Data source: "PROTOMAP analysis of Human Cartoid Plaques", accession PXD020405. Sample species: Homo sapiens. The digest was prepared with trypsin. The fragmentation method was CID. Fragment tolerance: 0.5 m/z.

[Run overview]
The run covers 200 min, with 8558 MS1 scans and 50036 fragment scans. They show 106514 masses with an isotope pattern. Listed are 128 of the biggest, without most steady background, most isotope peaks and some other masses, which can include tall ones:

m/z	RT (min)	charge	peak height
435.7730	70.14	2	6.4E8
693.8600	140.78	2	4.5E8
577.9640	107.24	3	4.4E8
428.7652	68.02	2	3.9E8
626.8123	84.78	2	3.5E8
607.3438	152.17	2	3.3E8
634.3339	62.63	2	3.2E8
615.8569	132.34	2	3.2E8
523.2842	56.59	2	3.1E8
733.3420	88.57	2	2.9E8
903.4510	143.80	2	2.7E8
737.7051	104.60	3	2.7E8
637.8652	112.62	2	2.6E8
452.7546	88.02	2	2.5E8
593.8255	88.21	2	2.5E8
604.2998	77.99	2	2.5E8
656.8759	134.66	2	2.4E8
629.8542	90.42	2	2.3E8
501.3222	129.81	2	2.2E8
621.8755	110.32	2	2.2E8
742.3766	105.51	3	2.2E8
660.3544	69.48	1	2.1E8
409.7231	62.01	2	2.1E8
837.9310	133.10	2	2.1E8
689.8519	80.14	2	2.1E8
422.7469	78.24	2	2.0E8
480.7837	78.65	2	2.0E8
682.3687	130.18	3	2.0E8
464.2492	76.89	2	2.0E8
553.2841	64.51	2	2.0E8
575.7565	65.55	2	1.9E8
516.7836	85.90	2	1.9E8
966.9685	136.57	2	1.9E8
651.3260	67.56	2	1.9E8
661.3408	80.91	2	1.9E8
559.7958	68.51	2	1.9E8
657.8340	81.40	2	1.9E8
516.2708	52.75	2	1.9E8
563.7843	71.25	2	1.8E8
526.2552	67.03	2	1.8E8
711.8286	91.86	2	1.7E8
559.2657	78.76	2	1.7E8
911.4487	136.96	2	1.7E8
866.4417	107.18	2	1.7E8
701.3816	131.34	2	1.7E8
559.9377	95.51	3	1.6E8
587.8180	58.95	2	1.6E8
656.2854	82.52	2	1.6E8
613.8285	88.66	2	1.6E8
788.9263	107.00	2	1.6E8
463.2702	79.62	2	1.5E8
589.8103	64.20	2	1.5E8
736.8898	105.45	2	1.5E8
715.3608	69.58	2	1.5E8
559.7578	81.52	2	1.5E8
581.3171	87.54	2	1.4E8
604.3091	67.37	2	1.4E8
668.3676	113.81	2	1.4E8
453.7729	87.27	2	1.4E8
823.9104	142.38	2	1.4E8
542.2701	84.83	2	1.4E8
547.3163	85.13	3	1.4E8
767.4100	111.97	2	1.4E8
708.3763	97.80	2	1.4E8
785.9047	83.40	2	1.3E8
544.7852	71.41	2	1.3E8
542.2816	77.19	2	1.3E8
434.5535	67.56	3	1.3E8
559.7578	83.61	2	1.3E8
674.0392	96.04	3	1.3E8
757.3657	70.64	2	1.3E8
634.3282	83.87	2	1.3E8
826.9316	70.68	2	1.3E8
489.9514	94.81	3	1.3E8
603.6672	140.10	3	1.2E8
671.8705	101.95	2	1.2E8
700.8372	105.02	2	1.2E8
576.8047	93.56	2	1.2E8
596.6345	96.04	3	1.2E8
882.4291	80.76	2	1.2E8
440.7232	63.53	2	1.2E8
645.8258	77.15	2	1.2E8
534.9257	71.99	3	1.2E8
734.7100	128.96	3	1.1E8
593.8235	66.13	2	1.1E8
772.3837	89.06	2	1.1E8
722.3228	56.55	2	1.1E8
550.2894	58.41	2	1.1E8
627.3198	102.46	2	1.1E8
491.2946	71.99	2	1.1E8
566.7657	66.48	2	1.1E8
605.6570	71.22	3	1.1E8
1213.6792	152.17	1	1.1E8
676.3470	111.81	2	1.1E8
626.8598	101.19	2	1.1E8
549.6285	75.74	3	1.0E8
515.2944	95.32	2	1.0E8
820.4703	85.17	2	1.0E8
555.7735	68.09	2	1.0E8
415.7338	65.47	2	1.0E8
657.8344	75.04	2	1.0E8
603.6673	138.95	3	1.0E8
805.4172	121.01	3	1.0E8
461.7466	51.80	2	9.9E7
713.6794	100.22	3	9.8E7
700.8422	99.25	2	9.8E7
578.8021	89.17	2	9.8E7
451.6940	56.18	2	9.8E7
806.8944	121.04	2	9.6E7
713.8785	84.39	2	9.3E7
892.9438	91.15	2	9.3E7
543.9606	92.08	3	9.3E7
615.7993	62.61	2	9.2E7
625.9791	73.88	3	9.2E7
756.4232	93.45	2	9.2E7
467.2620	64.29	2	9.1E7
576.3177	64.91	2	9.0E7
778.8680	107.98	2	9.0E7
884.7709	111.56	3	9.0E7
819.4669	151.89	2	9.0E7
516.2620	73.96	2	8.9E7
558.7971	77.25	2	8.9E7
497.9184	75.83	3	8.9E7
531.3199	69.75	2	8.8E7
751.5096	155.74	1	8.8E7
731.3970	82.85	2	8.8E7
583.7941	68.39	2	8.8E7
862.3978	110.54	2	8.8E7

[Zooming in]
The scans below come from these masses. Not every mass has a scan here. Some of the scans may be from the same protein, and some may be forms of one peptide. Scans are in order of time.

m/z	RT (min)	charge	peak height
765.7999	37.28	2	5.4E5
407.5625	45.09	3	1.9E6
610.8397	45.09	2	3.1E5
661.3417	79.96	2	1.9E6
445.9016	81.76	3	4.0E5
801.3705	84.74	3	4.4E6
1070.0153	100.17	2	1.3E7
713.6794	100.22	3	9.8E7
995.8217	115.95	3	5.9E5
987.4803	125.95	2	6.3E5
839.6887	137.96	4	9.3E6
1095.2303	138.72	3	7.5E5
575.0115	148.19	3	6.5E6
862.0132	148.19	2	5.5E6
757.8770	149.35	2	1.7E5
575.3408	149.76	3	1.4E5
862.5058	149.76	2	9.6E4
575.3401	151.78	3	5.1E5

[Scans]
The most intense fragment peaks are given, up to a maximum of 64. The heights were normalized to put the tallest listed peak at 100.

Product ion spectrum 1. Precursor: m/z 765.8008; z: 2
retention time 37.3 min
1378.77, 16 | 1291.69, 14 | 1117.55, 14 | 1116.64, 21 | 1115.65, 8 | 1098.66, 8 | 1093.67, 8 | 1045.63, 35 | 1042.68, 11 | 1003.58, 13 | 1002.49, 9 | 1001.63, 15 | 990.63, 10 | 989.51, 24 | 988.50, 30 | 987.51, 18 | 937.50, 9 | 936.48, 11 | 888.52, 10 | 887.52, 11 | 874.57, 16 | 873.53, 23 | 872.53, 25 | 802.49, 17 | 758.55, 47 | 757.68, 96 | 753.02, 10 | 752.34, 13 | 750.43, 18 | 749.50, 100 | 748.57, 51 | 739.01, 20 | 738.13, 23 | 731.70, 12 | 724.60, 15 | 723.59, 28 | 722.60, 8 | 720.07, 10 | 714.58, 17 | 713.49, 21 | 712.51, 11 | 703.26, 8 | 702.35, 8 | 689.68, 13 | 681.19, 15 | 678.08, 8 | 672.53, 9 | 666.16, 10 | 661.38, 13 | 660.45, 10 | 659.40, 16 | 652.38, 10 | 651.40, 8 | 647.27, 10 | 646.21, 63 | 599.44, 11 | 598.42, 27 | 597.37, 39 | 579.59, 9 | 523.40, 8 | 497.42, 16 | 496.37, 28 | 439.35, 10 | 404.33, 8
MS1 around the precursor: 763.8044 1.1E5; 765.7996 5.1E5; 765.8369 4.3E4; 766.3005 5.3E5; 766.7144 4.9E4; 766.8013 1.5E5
Annotated peaks: none made
Putative IDs: no confident match

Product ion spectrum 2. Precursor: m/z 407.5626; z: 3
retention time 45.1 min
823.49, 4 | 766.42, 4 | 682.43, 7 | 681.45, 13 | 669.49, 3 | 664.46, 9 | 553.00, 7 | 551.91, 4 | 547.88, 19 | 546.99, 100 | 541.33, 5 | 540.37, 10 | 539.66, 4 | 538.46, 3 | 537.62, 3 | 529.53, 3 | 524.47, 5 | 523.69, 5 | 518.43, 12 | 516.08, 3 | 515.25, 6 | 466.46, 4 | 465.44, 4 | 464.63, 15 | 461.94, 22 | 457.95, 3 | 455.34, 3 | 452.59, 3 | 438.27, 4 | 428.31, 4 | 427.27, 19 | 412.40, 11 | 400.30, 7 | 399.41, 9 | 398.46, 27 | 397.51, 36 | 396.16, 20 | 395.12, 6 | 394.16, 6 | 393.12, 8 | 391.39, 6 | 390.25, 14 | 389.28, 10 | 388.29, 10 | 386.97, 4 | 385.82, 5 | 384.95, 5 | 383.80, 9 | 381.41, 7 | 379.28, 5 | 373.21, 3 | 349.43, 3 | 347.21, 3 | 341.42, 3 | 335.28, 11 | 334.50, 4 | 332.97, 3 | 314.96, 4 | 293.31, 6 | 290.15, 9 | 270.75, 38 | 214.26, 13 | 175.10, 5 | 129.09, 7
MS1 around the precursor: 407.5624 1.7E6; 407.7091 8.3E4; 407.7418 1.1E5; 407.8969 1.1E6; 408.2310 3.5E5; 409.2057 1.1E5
Annotated peaks: 546.99 -> y10++, 270.75 -> y4++, 397.51 -> b8++, 461.94 -> y8++, 427.27 -> y3, 681.45 -> b7, 214.26 -> y3++, 518.43 -> y9++, 335.28 -> y5++, 412.40 -> y7++, 540.37 -> y4, 383.80 -> y6++, 664.46 -> b7-NH3, 290.15 -> y2, 682.43 -> b7 isotope, 175.10 -> y1, 541.33 -> y4 isotope, 823.49 -> y7, 428.31 -> y3 isotope, 766.42 -> y6, 669.49 -> y5, 455.34 -> b5, 341.42 -> b7++
Putative IDs:
1. KGLVGPELHDR, probability 99%
From: Plectin (PLEC, Q15149)

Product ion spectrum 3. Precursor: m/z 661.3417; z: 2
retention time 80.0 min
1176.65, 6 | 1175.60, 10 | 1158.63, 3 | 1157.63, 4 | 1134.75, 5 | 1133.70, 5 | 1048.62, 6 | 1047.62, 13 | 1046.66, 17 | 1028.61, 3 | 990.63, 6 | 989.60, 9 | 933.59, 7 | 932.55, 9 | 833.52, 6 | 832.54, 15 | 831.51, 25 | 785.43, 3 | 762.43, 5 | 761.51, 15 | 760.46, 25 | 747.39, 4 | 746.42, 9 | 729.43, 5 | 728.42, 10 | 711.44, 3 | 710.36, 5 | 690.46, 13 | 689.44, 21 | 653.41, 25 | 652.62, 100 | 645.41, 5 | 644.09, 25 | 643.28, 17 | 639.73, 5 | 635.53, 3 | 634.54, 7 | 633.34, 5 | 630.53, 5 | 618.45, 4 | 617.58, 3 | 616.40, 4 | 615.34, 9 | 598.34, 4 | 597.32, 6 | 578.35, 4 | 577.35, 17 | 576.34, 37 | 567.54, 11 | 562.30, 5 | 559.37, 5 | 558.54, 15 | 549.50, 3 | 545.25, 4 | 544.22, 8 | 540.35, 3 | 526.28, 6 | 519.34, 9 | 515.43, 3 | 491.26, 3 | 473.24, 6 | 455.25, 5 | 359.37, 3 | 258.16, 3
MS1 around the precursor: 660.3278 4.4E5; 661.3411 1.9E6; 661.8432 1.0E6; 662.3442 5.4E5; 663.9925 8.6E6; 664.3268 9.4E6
Annotated peaks: 652.62 -> parent-H2O++, 576.34 -> y5, 760.46 -> y7, 831.51 -> y8, 689.44 -> y6, 577.35 -> y5 isotope, 1046.66 -> y11, 761.51 -> y7 isotope, 558.54 -> y12-H2O++, 832.54 -> y8 isotope, 1047.62 -> y11 isotope, 567.54 -> y12++, 728.42 -> b9-H2O, 1175.60 -> b13, 746.42 -> b9, 615.34 -> b8-H2O, 932.55 -> y9, 519.34 -> y4, 989.60 -> y10, 544.22 -> b7-H2O, 990.63 -> y10 isotope, 473.24 -> b6-H2O, 1176.65 -> b13 isotope, 1133.70 -> y12, 729.43 -> b9-H2O isotope, 562.30 -> b7, 633.34 -> b8, 1134.75 -> y12 isotope, 1157.63 -> b13-H2O, 747.39 -> b9 isotope, 545.25 -> b7-H2O isotope, 616.40 -> b8-H2O isotope, 359.37 -> y3, 258.16 -> b3-H2O, 1158.63 -> b13-H2O isotope, 785.43 -> b10-H2O, 1028.61 -> y11-H2O, 491.26 -> b6
Putative IDs:
1. STSGGTAALGC(cam)LVK, probability 99%
From: Immunoglobulin gamma-1 heavy chain (P0DOX5) (or a close relative)

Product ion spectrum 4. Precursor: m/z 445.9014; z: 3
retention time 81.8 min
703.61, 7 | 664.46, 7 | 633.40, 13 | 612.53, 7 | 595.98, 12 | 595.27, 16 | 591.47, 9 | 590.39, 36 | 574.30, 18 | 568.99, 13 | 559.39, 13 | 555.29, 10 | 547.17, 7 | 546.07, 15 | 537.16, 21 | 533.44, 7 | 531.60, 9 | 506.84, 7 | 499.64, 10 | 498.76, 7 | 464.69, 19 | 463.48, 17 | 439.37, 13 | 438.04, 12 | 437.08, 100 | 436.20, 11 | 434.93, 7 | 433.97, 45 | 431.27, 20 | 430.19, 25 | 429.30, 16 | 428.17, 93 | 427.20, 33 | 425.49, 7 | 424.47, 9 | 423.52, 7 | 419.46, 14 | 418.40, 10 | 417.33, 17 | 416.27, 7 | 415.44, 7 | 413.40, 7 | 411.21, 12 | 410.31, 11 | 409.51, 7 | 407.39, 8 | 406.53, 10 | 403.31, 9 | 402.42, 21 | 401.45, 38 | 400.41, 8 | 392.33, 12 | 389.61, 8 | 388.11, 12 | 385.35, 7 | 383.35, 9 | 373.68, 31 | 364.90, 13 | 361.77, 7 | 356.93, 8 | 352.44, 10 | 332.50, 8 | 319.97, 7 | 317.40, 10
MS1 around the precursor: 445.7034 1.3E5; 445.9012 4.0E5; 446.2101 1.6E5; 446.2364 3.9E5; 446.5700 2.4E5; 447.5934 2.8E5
Annotated peaks: none made
Putative IDs: no reliable match

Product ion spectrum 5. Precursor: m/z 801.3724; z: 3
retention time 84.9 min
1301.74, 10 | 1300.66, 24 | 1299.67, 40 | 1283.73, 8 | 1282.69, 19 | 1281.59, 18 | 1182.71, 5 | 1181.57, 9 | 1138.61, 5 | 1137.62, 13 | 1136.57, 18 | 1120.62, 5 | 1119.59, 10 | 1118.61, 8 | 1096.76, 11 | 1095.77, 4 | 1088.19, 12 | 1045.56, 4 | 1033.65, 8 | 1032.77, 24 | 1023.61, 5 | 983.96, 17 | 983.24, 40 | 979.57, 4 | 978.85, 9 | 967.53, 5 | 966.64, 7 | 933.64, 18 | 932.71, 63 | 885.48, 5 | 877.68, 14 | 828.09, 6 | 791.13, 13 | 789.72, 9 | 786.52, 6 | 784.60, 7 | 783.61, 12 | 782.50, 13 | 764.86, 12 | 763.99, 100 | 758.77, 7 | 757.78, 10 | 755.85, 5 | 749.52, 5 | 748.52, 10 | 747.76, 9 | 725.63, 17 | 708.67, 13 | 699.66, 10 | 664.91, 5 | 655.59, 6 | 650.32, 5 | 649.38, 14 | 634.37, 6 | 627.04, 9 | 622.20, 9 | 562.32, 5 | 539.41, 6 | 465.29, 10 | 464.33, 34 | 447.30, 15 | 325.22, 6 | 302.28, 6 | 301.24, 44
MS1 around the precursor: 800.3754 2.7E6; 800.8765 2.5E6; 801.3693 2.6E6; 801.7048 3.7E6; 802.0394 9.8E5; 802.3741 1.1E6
Annotated peaks: 763.99 -> y22+++, 932.71 -> y18++, 301.24 -> y3-H2O, 983.24 -> y19++, 1032.77 -> y20++, 447.30 -> y5, 877.68 -> b16++, 649.38 -> y7, 791.13 -> y15++, 1096.76 -> y21++, 748.52 -> y8, 747.76 -> y14++, 978.85 -> b18++, 622.20 -> y18+++, 966.64 -> b10, 325.22 -> y7++, 828.09 -> b15++, 885.48 -> y9, 967.53 -> b10 isotope, 1023.61 -> y20-H2O++, 650.32 -> y7 isotope, 749.52 -> y8 isotope, 562.32 -> y6, 1045.56 -> y10
Putative IDs:
1. IPQVTPADSGEYVC(cam)HVSN(deam)GAGSR, probability 90%
From: Basement membrane-specific heparan sulfate proteoglycan core protein (HSPG2, P98160)

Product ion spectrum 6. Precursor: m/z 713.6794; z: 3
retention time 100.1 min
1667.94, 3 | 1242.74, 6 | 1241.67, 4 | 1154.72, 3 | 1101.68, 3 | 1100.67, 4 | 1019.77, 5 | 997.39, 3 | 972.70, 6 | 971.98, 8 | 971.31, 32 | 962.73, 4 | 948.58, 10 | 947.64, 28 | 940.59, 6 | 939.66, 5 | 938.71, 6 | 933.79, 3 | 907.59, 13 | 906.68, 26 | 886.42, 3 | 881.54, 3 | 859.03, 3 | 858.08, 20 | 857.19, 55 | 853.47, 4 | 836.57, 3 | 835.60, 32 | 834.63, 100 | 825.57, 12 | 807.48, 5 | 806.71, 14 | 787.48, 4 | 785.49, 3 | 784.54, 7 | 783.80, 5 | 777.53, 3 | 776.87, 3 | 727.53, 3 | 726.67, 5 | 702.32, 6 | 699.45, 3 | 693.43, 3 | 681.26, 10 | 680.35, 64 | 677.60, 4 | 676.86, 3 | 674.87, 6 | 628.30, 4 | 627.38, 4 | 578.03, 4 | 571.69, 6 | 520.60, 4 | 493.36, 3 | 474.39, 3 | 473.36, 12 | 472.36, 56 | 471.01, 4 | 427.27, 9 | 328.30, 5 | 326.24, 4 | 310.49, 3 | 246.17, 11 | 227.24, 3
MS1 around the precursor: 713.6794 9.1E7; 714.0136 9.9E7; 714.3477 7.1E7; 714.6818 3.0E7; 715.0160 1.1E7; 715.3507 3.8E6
Annotated peaks: 834.63 -> b15++, 680.35 -> y18+++, 472.36 -> y4, 857.19 -> y15++, 971.31 -> y17++, 947.64 -> b17++, 906.68 -> y16++, 806.71 -> y14++, 473.36 -> y4 isotope, 825.57 -> b15-H2O++, 246.17 -> y2, 427.27 -> b4, 940.59 -> y8, 1019.77 -> y18++, 726.67 -> y13++, 328.30 -> b3, 520.60 -> y9++, 1100.67 -> b10, 787.48 -> b7, 471.01 -> y8++, 853.47 -> y7, 627.38 -> y11++, 578.03 -> y10++, 699.45 -> y6-NH3, 1154.72 -> y10, 886.42 -> b8, 1101.68 -> b10 isotope, 676.86 -> y12++, 493.36 -> b9++, 776.87 -> b14++, 1667.94 -> b15
Putative IDs:
1. TPEVTC(cam)VVVDVSHEDPEVK, probability 99%
From: Immunoglobulin gamma-1 heavy chain (P0DOX5) (or a close relative)

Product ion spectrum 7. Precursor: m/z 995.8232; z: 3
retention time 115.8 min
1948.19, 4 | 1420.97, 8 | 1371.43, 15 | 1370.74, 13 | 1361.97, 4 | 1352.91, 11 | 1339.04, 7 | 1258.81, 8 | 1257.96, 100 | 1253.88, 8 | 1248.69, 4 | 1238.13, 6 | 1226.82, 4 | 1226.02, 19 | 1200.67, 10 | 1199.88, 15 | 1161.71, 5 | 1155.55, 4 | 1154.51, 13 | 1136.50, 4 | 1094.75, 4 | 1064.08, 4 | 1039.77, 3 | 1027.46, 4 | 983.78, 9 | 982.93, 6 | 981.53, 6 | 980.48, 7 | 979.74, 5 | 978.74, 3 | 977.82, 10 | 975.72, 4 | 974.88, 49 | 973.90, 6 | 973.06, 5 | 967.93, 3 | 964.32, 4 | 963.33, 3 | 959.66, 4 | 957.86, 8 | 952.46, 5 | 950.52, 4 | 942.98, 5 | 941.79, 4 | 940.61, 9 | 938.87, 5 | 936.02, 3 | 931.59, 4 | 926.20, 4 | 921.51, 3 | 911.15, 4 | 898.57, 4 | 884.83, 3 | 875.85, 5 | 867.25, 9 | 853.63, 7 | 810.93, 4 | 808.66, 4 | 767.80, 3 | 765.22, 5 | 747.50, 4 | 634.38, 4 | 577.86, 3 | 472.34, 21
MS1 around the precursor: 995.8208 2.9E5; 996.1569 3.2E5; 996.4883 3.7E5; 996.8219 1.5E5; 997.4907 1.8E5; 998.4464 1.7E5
Annotated peaks: 1257.96 -> b22++, 472.34 -> y4, 1154.51 -> y10, 1370.74 -> b24++, 1352.91 -> y12, 977.82 -> y17++, 867.25 -> b15++, 940.61 -> y8, 957.86 -> y25+++, 1253.88 -> y11, 853.63 -> y7, 941.79 -> y8 isotope, 1155.55 -> y10 isotope, 808.66 -> b14-H2O++, 1361.97 -> b24-H2O++, 1039.77 -> y9
Putative IDs:
1. DTLM(ox)ISRTPEVTC(pam)VVVDVSHEDPEVK, probability 30%
From: Immunoglobulin gamma-1 heavy chain (P0DOX5) (or a close relative), if the peptide is right

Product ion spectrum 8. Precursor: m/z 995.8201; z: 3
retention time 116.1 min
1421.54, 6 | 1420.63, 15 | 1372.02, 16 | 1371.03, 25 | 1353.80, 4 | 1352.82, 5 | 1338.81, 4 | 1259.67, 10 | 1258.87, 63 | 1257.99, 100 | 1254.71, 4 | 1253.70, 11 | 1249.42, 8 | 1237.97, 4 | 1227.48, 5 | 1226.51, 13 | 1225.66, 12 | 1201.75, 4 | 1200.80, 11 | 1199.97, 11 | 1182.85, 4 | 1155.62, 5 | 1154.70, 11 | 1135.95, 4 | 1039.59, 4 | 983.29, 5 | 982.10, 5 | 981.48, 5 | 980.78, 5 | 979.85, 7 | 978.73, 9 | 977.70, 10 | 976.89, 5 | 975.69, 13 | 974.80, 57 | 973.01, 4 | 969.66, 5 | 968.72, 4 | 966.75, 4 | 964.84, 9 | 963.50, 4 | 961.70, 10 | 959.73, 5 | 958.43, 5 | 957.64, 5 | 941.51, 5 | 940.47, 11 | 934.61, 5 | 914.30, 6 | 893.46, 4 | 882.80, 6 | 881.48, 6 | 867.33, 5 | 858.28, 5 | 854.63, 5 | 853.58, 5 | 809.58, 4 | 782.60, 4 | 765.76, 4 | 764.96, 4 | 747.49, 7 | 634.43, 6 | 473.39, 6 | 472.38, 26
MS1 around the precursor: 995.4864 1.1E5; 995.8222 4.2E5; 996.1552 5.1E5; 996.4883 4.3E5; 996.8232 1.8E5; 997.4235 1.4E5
Against scan 6, this peptide measures about 846.42 Da heavier. Shared peaks include that scan's y4, y7, y8 and y10. Moved by the same mass, divided by the ion's charge: that scan's b14++ to 1199.97 (b21++ here), b15++ to 1257.99 (b22++ here), b17++ to 1371.03 (b24++ here).
Annotated peaks: 1257.99 -> b22++, 472.38 -> y4, 1371.03 -> b24++, 1420.63 -> b25++, 1199.97 -> b21++, 940.47 -> y8, 1154.70 -> y10, 1253.70 -> y11, 473.39 -> y4 isotope, 1352.82 -> y12, 1155.62 -> y10 isotope, 934.61 -> b8, 941.51 -> y8 isotope, 853.58 -> y7, 1353.80 -> y12 isotope, 1039.59 -> y9, 1254.71 -> y11 isotope
Putative IDs:
1. DTLM(ox)ISRTPEVTC(pam)VVVDVSHEDPEVK, probability 65%
From: Immunoglobulin gamma-1 heavy chain (P0DOX5) (or a close relative), if the peptide is right

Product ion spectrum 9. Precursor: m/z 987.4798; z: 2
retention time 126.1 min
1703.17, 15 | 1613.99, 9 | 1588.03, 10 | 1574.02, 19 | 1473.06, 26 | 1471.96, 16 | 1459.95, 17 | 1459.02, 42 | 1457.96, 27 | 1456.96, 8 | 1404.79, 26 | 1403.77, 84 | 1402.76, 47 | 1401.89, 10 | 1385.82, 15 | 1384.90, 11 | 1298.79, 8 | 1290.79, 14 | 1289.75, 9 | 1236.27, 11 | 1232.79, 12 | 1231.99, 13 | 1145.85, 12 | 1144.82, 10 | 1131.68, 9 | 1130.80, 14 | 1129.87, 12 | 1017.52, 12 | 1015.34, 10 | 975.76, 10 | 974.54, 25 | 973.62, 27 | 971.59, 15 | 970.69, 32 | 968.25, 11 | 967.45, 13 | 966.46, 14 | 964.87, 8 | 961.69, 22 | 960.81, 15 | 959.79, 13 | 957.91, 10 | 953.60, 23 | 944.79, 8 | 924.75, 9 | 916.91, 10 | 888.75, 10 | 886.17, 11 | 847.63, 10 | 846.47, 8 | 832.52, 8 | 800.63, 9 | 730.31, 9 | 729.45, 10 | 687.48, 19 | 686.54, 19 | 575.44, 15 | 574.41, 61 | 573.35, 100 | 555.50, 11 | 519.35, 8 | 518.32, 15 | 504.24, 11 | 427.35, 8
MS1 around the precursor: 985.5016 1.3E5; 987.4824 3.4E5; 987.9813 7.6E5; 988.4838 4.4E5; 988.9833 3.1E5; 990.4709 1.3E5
Annotated peaks: 573.35 -> y5, 686.54 -> y6, 518.32 -> b4, 959.79 -> y8, 1129.87 -> y10, 555.50 -> y5-H2O, 1401.89 -> b12, 1015.34 -> b9, 1456.96 -> y13
Putative IDs:
1. C(pam)VEDPETGLC(cam)LLPLTDK, probability 35%
From: Plectin (PLEC, Q15149), if the peptide is right

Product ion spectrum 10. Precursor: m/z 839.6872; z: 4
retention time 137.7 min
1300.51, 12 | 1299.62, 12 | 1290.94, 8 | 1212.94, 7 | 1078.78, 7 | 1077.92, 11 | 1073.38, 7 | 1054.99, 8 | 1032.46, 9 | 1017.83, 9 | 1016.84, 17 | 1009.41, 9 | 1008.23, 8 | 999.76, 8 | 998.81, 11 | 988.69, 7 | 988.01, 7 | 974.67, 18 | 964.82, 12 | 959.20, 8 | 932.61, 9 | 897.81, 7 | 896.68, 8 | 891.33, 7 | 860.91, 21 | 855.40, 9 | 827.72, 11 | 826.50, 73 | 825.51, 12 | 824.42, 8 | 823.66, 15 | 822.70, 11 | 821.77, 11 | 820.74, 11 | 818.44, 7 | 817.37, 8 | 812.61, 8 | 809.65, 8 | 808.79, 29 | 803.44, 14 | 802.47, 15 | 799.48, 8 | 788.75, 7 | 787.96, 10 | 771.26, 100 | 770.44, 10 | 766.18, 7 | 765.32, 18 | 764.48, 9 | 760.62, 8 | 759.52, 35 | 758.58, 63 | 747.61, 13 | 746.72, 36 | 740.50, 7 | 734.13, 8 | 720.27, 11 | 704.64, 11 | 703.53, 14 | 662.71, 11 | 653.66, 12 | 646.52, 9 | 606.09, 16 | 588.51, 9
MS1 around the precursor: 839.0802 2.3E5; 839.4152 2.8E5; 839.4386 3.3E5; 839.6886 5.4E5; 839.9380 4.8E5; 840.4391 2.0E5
Annotated peaks: none made
Putative IDs: no reliable match

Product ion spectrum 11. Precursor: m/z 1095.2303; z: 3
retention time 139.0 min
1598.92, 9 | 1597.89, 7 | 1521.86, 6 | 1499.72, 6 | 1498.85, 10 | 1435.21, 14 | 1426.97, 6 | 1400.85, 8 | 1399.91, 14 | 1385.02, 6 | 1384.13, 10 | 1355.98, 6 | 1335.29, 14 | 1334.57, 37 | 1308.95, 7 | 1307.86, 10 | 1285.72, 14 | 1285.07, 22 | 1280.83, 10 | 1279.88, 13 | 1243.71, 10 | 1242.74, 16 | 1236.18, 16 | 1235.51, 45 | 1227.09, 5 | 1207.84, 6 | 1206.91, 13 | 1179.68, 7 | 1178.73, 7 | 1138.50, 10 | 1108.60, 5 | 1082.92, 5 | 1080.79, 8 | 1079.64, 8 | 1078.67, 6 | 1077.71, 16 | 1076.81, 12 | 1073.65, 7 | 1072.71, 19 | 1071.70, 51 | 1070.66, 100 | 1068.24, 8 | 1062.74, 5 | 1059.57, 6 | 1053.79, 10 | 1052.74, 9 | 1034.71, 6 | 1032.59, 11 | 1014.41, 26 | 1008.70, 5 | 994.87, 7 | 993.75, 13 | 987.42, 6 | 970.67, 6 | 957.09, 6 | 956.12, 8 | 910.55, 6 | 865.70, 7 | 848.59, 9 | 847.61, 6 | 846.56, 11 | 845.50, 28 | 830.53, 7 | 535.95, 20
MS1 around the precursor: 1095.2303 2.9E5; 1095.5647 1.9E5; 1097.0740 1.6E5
Annotated peaks: 1070.66 -> y9, 1071.70 -> y9 isotope, 1235.51 -> y22++, 1334.57 -> y24++, 845.50 -> y7, 1285.07 -> y23++, 535.95 -> y9++, 1242.74 -> y11, 1206.91 -> y21++, 846.56 -> y7 isotope, 1032.59 -> y28+++, 1138.50 -> y20++, 1243.71 -> y11 isotope, 1307.86 -> b13, 1384.13 -> y25++, 1052.74 -> y9-H2O or y18++, 1079.64 -> b11, 1308.95 -> b13 isotope, 1178.73 -> b12, 1521.86 -> y14-H2O, 1062.74 -> b11-NH3, 1008.70 -> b10
Putative IDs:
1. TSVQTVVVGHAVEFEC(cam)LALGDPKPQVTWSK at M+1, probability 40%
From: Basement membrane-specific heparan sulfate proteoglycan core protein (HSPG2, P98160), if the peptide is right

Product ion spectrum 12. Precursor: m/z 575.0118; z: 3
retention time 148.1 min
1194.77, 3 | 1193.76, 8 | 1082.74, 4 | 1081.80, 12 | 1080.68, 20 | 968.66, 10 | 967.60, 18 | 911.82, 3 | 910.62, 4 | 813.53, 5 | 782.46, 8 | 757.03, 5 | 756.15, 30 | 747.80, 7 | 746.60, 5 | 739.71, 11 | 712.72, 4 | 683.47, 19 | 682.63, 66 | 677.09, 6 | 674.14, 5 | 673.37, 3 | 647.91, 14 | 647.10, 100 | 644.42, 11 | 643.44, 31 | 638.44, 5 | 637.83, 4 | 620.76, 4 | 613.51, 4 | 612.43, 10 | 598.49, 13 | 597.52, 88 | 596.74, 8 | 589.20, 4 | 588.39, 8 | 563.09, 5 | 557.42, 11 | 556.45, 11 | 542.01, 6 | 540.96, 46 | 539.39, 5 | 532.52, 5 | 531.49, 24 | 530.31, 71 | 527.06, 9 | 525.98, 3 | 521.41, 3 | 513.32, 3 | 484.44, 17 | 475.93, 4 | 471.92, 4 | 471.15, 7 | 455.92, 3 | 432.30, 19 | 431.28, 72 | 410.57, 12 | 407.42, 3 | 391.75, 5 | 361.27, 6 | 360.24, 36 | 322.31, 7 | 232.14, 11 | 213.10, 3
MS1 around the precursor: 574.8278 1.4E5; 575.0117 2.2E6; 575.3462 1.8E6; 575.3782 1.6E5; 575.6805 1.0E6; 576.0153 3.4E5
Annotated peaks: 647.10 -> b13++, 597.52 -> b12++, 431.28 -> y4, 530.31 -> y5, 682.63 -> b14++, 540.96 -> b11++, 360.24 -> y3, 643.44 -> y6, 756.15 -> y15++, 531.49 -> y5 isotope, 1080.68 -> b11, 432.30 -> y4 isotope, 967.60 -> b10, 484.44 -> b5 or b10++, 1081.80 -> b11 isotope, 556.45 -> y11++, 644.42 -> y6 isotope, 232.14 -> y2, 968.66 -> b10 isotope, 612.43 -> b6, 782.46 -> b8, 588.39 -> b12-H2O++, 1193.76 -> b12, 322.31 -> y6++, 677.09 -> y13++, 361.27 -> y3 isotope, 813.53 -> y8, 391.75 -> b8++, 746.60 -> b15++, 910.62 -> b9, 613.51 -> b6 isotope, 213.10 -> b2, 407.42 -> y8++, 1194.77 -> b12 isotope, 513.32 -> y5-NH3, 455.92 -> b9++
Putative IDs:
1. VLSALQAVQGLLVAQGR, probability 99%
From: Angiotensinogen (AGT, P01019)

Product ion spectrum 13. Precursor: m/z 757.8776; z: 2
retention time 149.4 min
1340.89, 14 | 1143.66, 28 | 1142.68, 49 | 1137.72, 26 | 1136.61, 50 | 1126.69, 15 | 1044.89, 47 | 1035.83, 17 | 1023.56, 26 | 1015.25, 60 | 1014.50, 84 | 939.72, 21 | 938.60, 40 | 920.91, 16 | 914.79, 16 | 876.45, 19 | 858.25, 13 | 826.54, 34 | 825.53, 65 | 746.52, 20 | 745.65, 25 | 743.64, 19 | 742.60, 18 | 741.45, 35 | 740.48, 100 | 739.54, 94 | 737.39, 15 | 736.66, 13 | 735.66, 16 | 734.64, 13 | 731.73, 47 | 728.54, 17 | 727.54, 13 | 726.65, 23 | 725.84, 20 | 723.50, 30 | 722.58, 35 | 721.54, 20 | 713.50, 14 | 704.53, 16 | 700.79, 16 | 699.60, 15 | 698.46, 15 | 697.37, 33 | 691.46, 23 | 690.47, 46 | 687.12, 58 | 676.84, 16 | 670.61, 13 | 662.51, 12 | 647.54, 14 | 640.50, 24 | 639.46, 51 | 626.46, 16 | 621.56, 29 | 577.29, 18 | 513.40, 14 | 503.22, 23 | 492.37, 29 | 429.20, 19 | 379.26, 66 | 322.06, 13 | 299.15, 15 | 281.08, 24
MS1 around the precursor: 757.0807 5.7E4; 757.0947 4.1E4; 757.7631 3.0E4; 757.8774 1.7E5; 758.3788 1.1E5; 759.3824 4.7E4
Annotated peaks: 379.26 -> y3, 825.53 -> y7, 687.12 -> y12++, 639.46 -> y5, 1136.61 -> b11, 1142.68 -> y10, 690.47 -> b7, 938.60 -> y8, 722.58 -> y13++, 826.54 -> y7 isotope, 492.37 -> y4, 1143.66 -> y10 isotope, 1137.72 -> b11 isotope, 1023.56 -> b10, 640.50 -> y5 isotope, 691.46 -> b7 isotope, 939.72 -> y8 isotope, 876.45 -> b9, 577.29 -> b6
Putative IDs:
1. AAMVGM(ox)LAN(deam)FLGFR, probability 80%
2. AAM(ox)VGMLAN(deam)FLGFR, probability 15%
The doubt is over which residue is modified.
From: Angiotensinogen (AGT, P01019)

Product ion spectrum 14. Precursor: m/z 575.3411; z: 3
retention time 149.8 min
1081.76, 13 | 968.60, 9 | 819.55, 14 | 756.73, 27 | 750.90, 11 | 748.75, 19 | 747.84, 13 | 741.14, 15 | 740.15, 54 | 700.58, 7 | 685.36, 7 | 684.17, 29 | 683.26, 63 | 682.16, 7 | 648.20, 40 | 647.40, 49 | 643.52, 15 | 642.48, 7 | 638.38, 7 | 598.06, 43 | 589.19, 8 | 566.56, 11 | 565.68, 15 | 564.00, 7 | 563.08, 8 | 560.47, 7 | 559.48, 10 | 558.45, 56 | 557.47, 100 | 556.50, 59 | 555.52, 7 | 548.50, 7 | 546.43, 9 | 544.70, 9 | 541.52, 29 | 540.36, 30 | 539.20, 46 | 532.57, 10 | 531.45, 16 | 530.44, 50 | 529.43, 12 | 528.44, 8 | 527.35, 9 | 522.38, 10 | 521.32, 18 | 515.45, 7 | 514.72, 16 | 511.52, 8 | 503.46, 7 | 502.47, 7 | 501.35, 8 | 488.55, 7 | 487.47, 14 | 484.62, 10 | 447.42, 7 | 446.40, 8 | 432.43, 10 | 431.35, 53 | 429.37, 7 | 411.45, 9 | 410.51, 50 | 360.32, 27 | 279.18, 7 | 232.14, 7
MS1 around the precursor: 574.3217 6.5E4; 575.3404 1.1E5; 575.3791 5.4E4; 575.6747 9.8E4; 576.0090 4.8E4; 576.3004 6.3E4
Relative to scan 12, the neutral mass is about 0.99 Da heavier. Recurring here: scan 12's b13++, y2, y3, y4, y5 and y6.
Annotated peaks: 683.26 -> b14++, 431.35 -> y4, 530.44 -> y5, 647.40 -> b13++, 598.06 -> b12++, 360.32 -> y3, 756.73 -> y15++, 521.32 -> y10++, 531.45 -> y5 isotope, 643.52 -> y6, 1081.76 -> b11, 432.43 -> y4 isotope, 968.60 -> b10, 589.19 -> b12-H2O++, 232.14 -> y2
Putative IDs:
1. VLSALQAVQ(deam)GLLVAQGR, probability 65%
2. VLSALQ(deam)AVQGLLVAQGR, probability 25%
The doubt is over which residue is modified.
From: Angiotensinogen (AGT, P01019)

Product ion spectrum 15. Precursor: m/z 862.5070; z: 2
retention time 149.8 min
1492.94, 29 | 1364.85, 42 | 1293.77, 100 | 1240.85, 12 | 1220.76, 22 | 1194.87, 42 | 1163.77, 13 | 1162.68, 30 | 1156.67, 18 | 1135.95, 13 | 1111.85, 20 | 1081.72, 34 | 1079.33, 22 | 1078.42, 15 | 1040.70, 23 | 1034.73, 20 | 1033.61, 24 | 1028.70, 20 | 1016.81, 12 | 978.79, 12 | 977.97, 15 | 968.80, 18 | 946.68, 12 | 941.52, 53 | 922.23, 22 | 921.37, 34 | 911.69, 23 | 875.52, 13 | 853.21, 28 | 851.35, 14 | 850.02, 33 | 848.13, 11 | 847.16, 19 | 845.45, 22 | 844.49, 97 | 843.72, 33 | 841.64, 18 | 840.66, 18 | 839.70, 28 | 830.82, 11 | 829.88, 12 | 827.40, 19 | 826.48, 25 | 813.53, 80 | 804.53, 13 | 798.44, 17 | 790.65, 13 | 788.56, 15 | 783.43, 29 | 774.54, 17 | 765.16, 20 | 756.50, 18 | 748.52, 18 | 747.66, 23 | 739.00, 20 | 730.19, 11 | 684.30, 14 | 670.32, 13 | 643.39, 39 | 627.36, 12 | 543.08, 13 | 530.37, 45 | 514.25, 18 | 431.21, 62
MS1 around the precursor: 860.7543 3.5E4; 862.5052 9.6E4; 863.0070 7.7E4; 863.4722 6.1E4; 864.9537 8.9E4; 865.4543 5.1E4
Relative to scan 12, this peptide measures about 0.99 Da heavier. Shared peaks include scan 12's y4, y5, y6 and y8.
Annotated peaks: 1293.77 -> b13, 813.53 -> y8, 431.21 -> y4, 941.52 -> y9, 530.37 -> y5, 1364.85 -> b14, 1194.87 -> b12, 643.39 -> y6, 1081.72 -> b11, 783.43 -> b8, 1492.94 -> b15, 1040.70 -> y10, 911.69 -> b9, 756.50 -> y7, 684.30 -> b7, 1240.85 -> y12
Putative IDs:
1. VLSALQ(deam)AVQGLLVAQGR, probability 98%
From: Angiotensinogen (AGT, P01019)

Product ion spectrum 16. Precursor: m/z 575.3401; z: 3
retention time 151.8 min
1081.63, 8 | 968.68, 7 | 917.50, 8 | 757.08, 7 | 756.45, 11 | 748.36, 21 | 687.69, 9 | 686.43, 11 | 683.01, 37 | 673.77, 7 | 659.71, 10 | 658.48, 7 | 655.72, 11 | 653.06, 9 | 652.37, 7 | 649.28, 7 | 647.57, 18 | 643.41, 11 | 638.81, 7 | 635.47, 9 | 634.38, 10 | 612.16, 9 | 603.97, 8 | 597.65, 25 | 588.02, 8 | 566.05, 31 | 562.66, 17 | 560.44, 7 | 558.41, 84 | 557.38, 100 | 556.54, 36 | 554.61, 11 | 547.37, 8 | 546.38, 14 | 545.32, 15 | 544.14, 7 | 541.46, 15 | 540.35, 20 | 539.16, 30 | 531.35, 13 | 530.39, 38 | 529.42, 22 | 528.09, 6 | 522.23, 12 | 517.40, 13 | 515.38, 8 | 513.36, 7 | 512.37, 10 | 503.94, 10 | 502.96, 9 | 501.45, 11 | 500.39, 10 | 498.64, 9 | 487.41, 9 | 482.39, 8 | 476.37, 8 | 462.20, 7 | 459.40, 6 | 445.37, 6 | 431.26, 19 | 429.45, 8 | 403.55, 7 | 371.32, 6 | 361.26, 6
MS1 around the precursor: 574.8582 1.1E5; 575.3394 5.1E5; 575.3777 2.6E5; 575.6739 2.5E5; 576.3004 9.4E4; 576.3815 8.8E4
The same neutral mass as scan 15, at another charge, but 2 min later. A modification may sit on another residue here, which would move the fragments between the two sites. Recurring here: that scan's b11, y4, y5, y6 and y7.
Annotated peaks: 530.39 -> y5, 683.01 -> b14++, 556.54 -> y11++, 431.26 -> y4, 647.57 -> b13++, 531.35 -> y5 isotope, 643.41 -> y6, 756.45 -> y7, 1081.63 -> b11, 968.68 -> b10, 371.32 -> b4
Putative IDs:
1. VLSALQAVQ(deam)GLLVAQGR, probability 55%
2. VLSALQ(deam)AVQGLLVAQGR, probability 15%
The doubt is over which residue is modified.
From: Angiotensinogen (AGT, P01019), if the peptide is right

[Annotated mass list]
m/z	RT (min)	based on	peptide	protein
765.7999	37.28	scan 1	not assigned	-
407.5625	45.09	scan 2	KGLVGPELHDR	PLEC
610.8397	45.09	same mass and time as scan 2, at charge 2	KGLVGPELHDR	PLEC
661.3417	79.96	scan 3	STSGGTAALGC(cam)LVK	Immunoglobulin gamma-1 heavy chain (P0DOX5) (or a close relative)
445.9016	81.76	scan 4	not assigned	-
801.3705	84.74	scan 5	IPQVTPADSGEYVC(cam)HVSN(deam)GAGSR	HSPG2
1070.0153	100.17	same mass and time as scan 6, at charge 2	TPEVTC(cam)VVVDVSHEDPEVK	Immunoglobulin gamma-1 heavy chain (P0DOX5) (or a close relative)
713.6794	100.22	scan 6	TPEVTC(cam)VVVDVSHEDPEVK	Immunoglobulin gamma-1 heavy chain (P0DOX5) (or a close relative)
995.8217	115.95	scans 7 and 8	DTLM(ox)ISRTPEVTC(pam)VVVDVSHEDPEVK (uncertain)	Immunoglobulin gamma-1 heavy chain (P0DOX5) (or a close relative), if the peptide is right
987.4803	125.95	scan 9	C(pam)VEDPETGLC(cam)LLPLTDK (only a guess)	PLEC, if the peptide is right
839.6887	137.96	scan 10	not assigned	-
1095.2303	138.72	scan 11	TSVQTVVVGHAVEFEC(cam)LALGDPKPQVTWSK at M+1 (only a guess)	HSPG2, if the peptide is right
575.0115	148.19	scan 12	VLSALQAVQGLLVAQGR	AGT
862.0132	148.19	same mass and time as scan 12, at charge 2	VLSALQAVQGLLVAQGR	AGT
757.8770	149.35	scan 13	AAMVGM(ox)LAN(deam)FLGFR (site uncertain)	AGT
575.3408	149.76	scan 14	VLSALQAVQ(deam)GLLVAQGR (site uncertain)	AGT
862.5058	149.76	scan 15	VLSALQ(deam)AVQGLLVAQGR	AGT
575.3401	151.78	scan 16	VLSALQAVQ(deam)GLLVAQGR (uncertain)	AGT, if the peptide is right

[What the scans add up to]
- Scans 3 and 6: 2 peptides of Immunoglobulin gamma-1 heavy chain (P0DOX5). These scans cover residues 136-149 and 258-276 of its 449 residues. Each could also come from a close relative. Scans 7 and 8 may belong here too.
- Scans 12, 13, 14 and 15: 2 peptides of Angiotensinogen (AGT, P01019). These scans cover residues 94-107 and 171-187 of its 476 residues. Scan 16 may belong here too.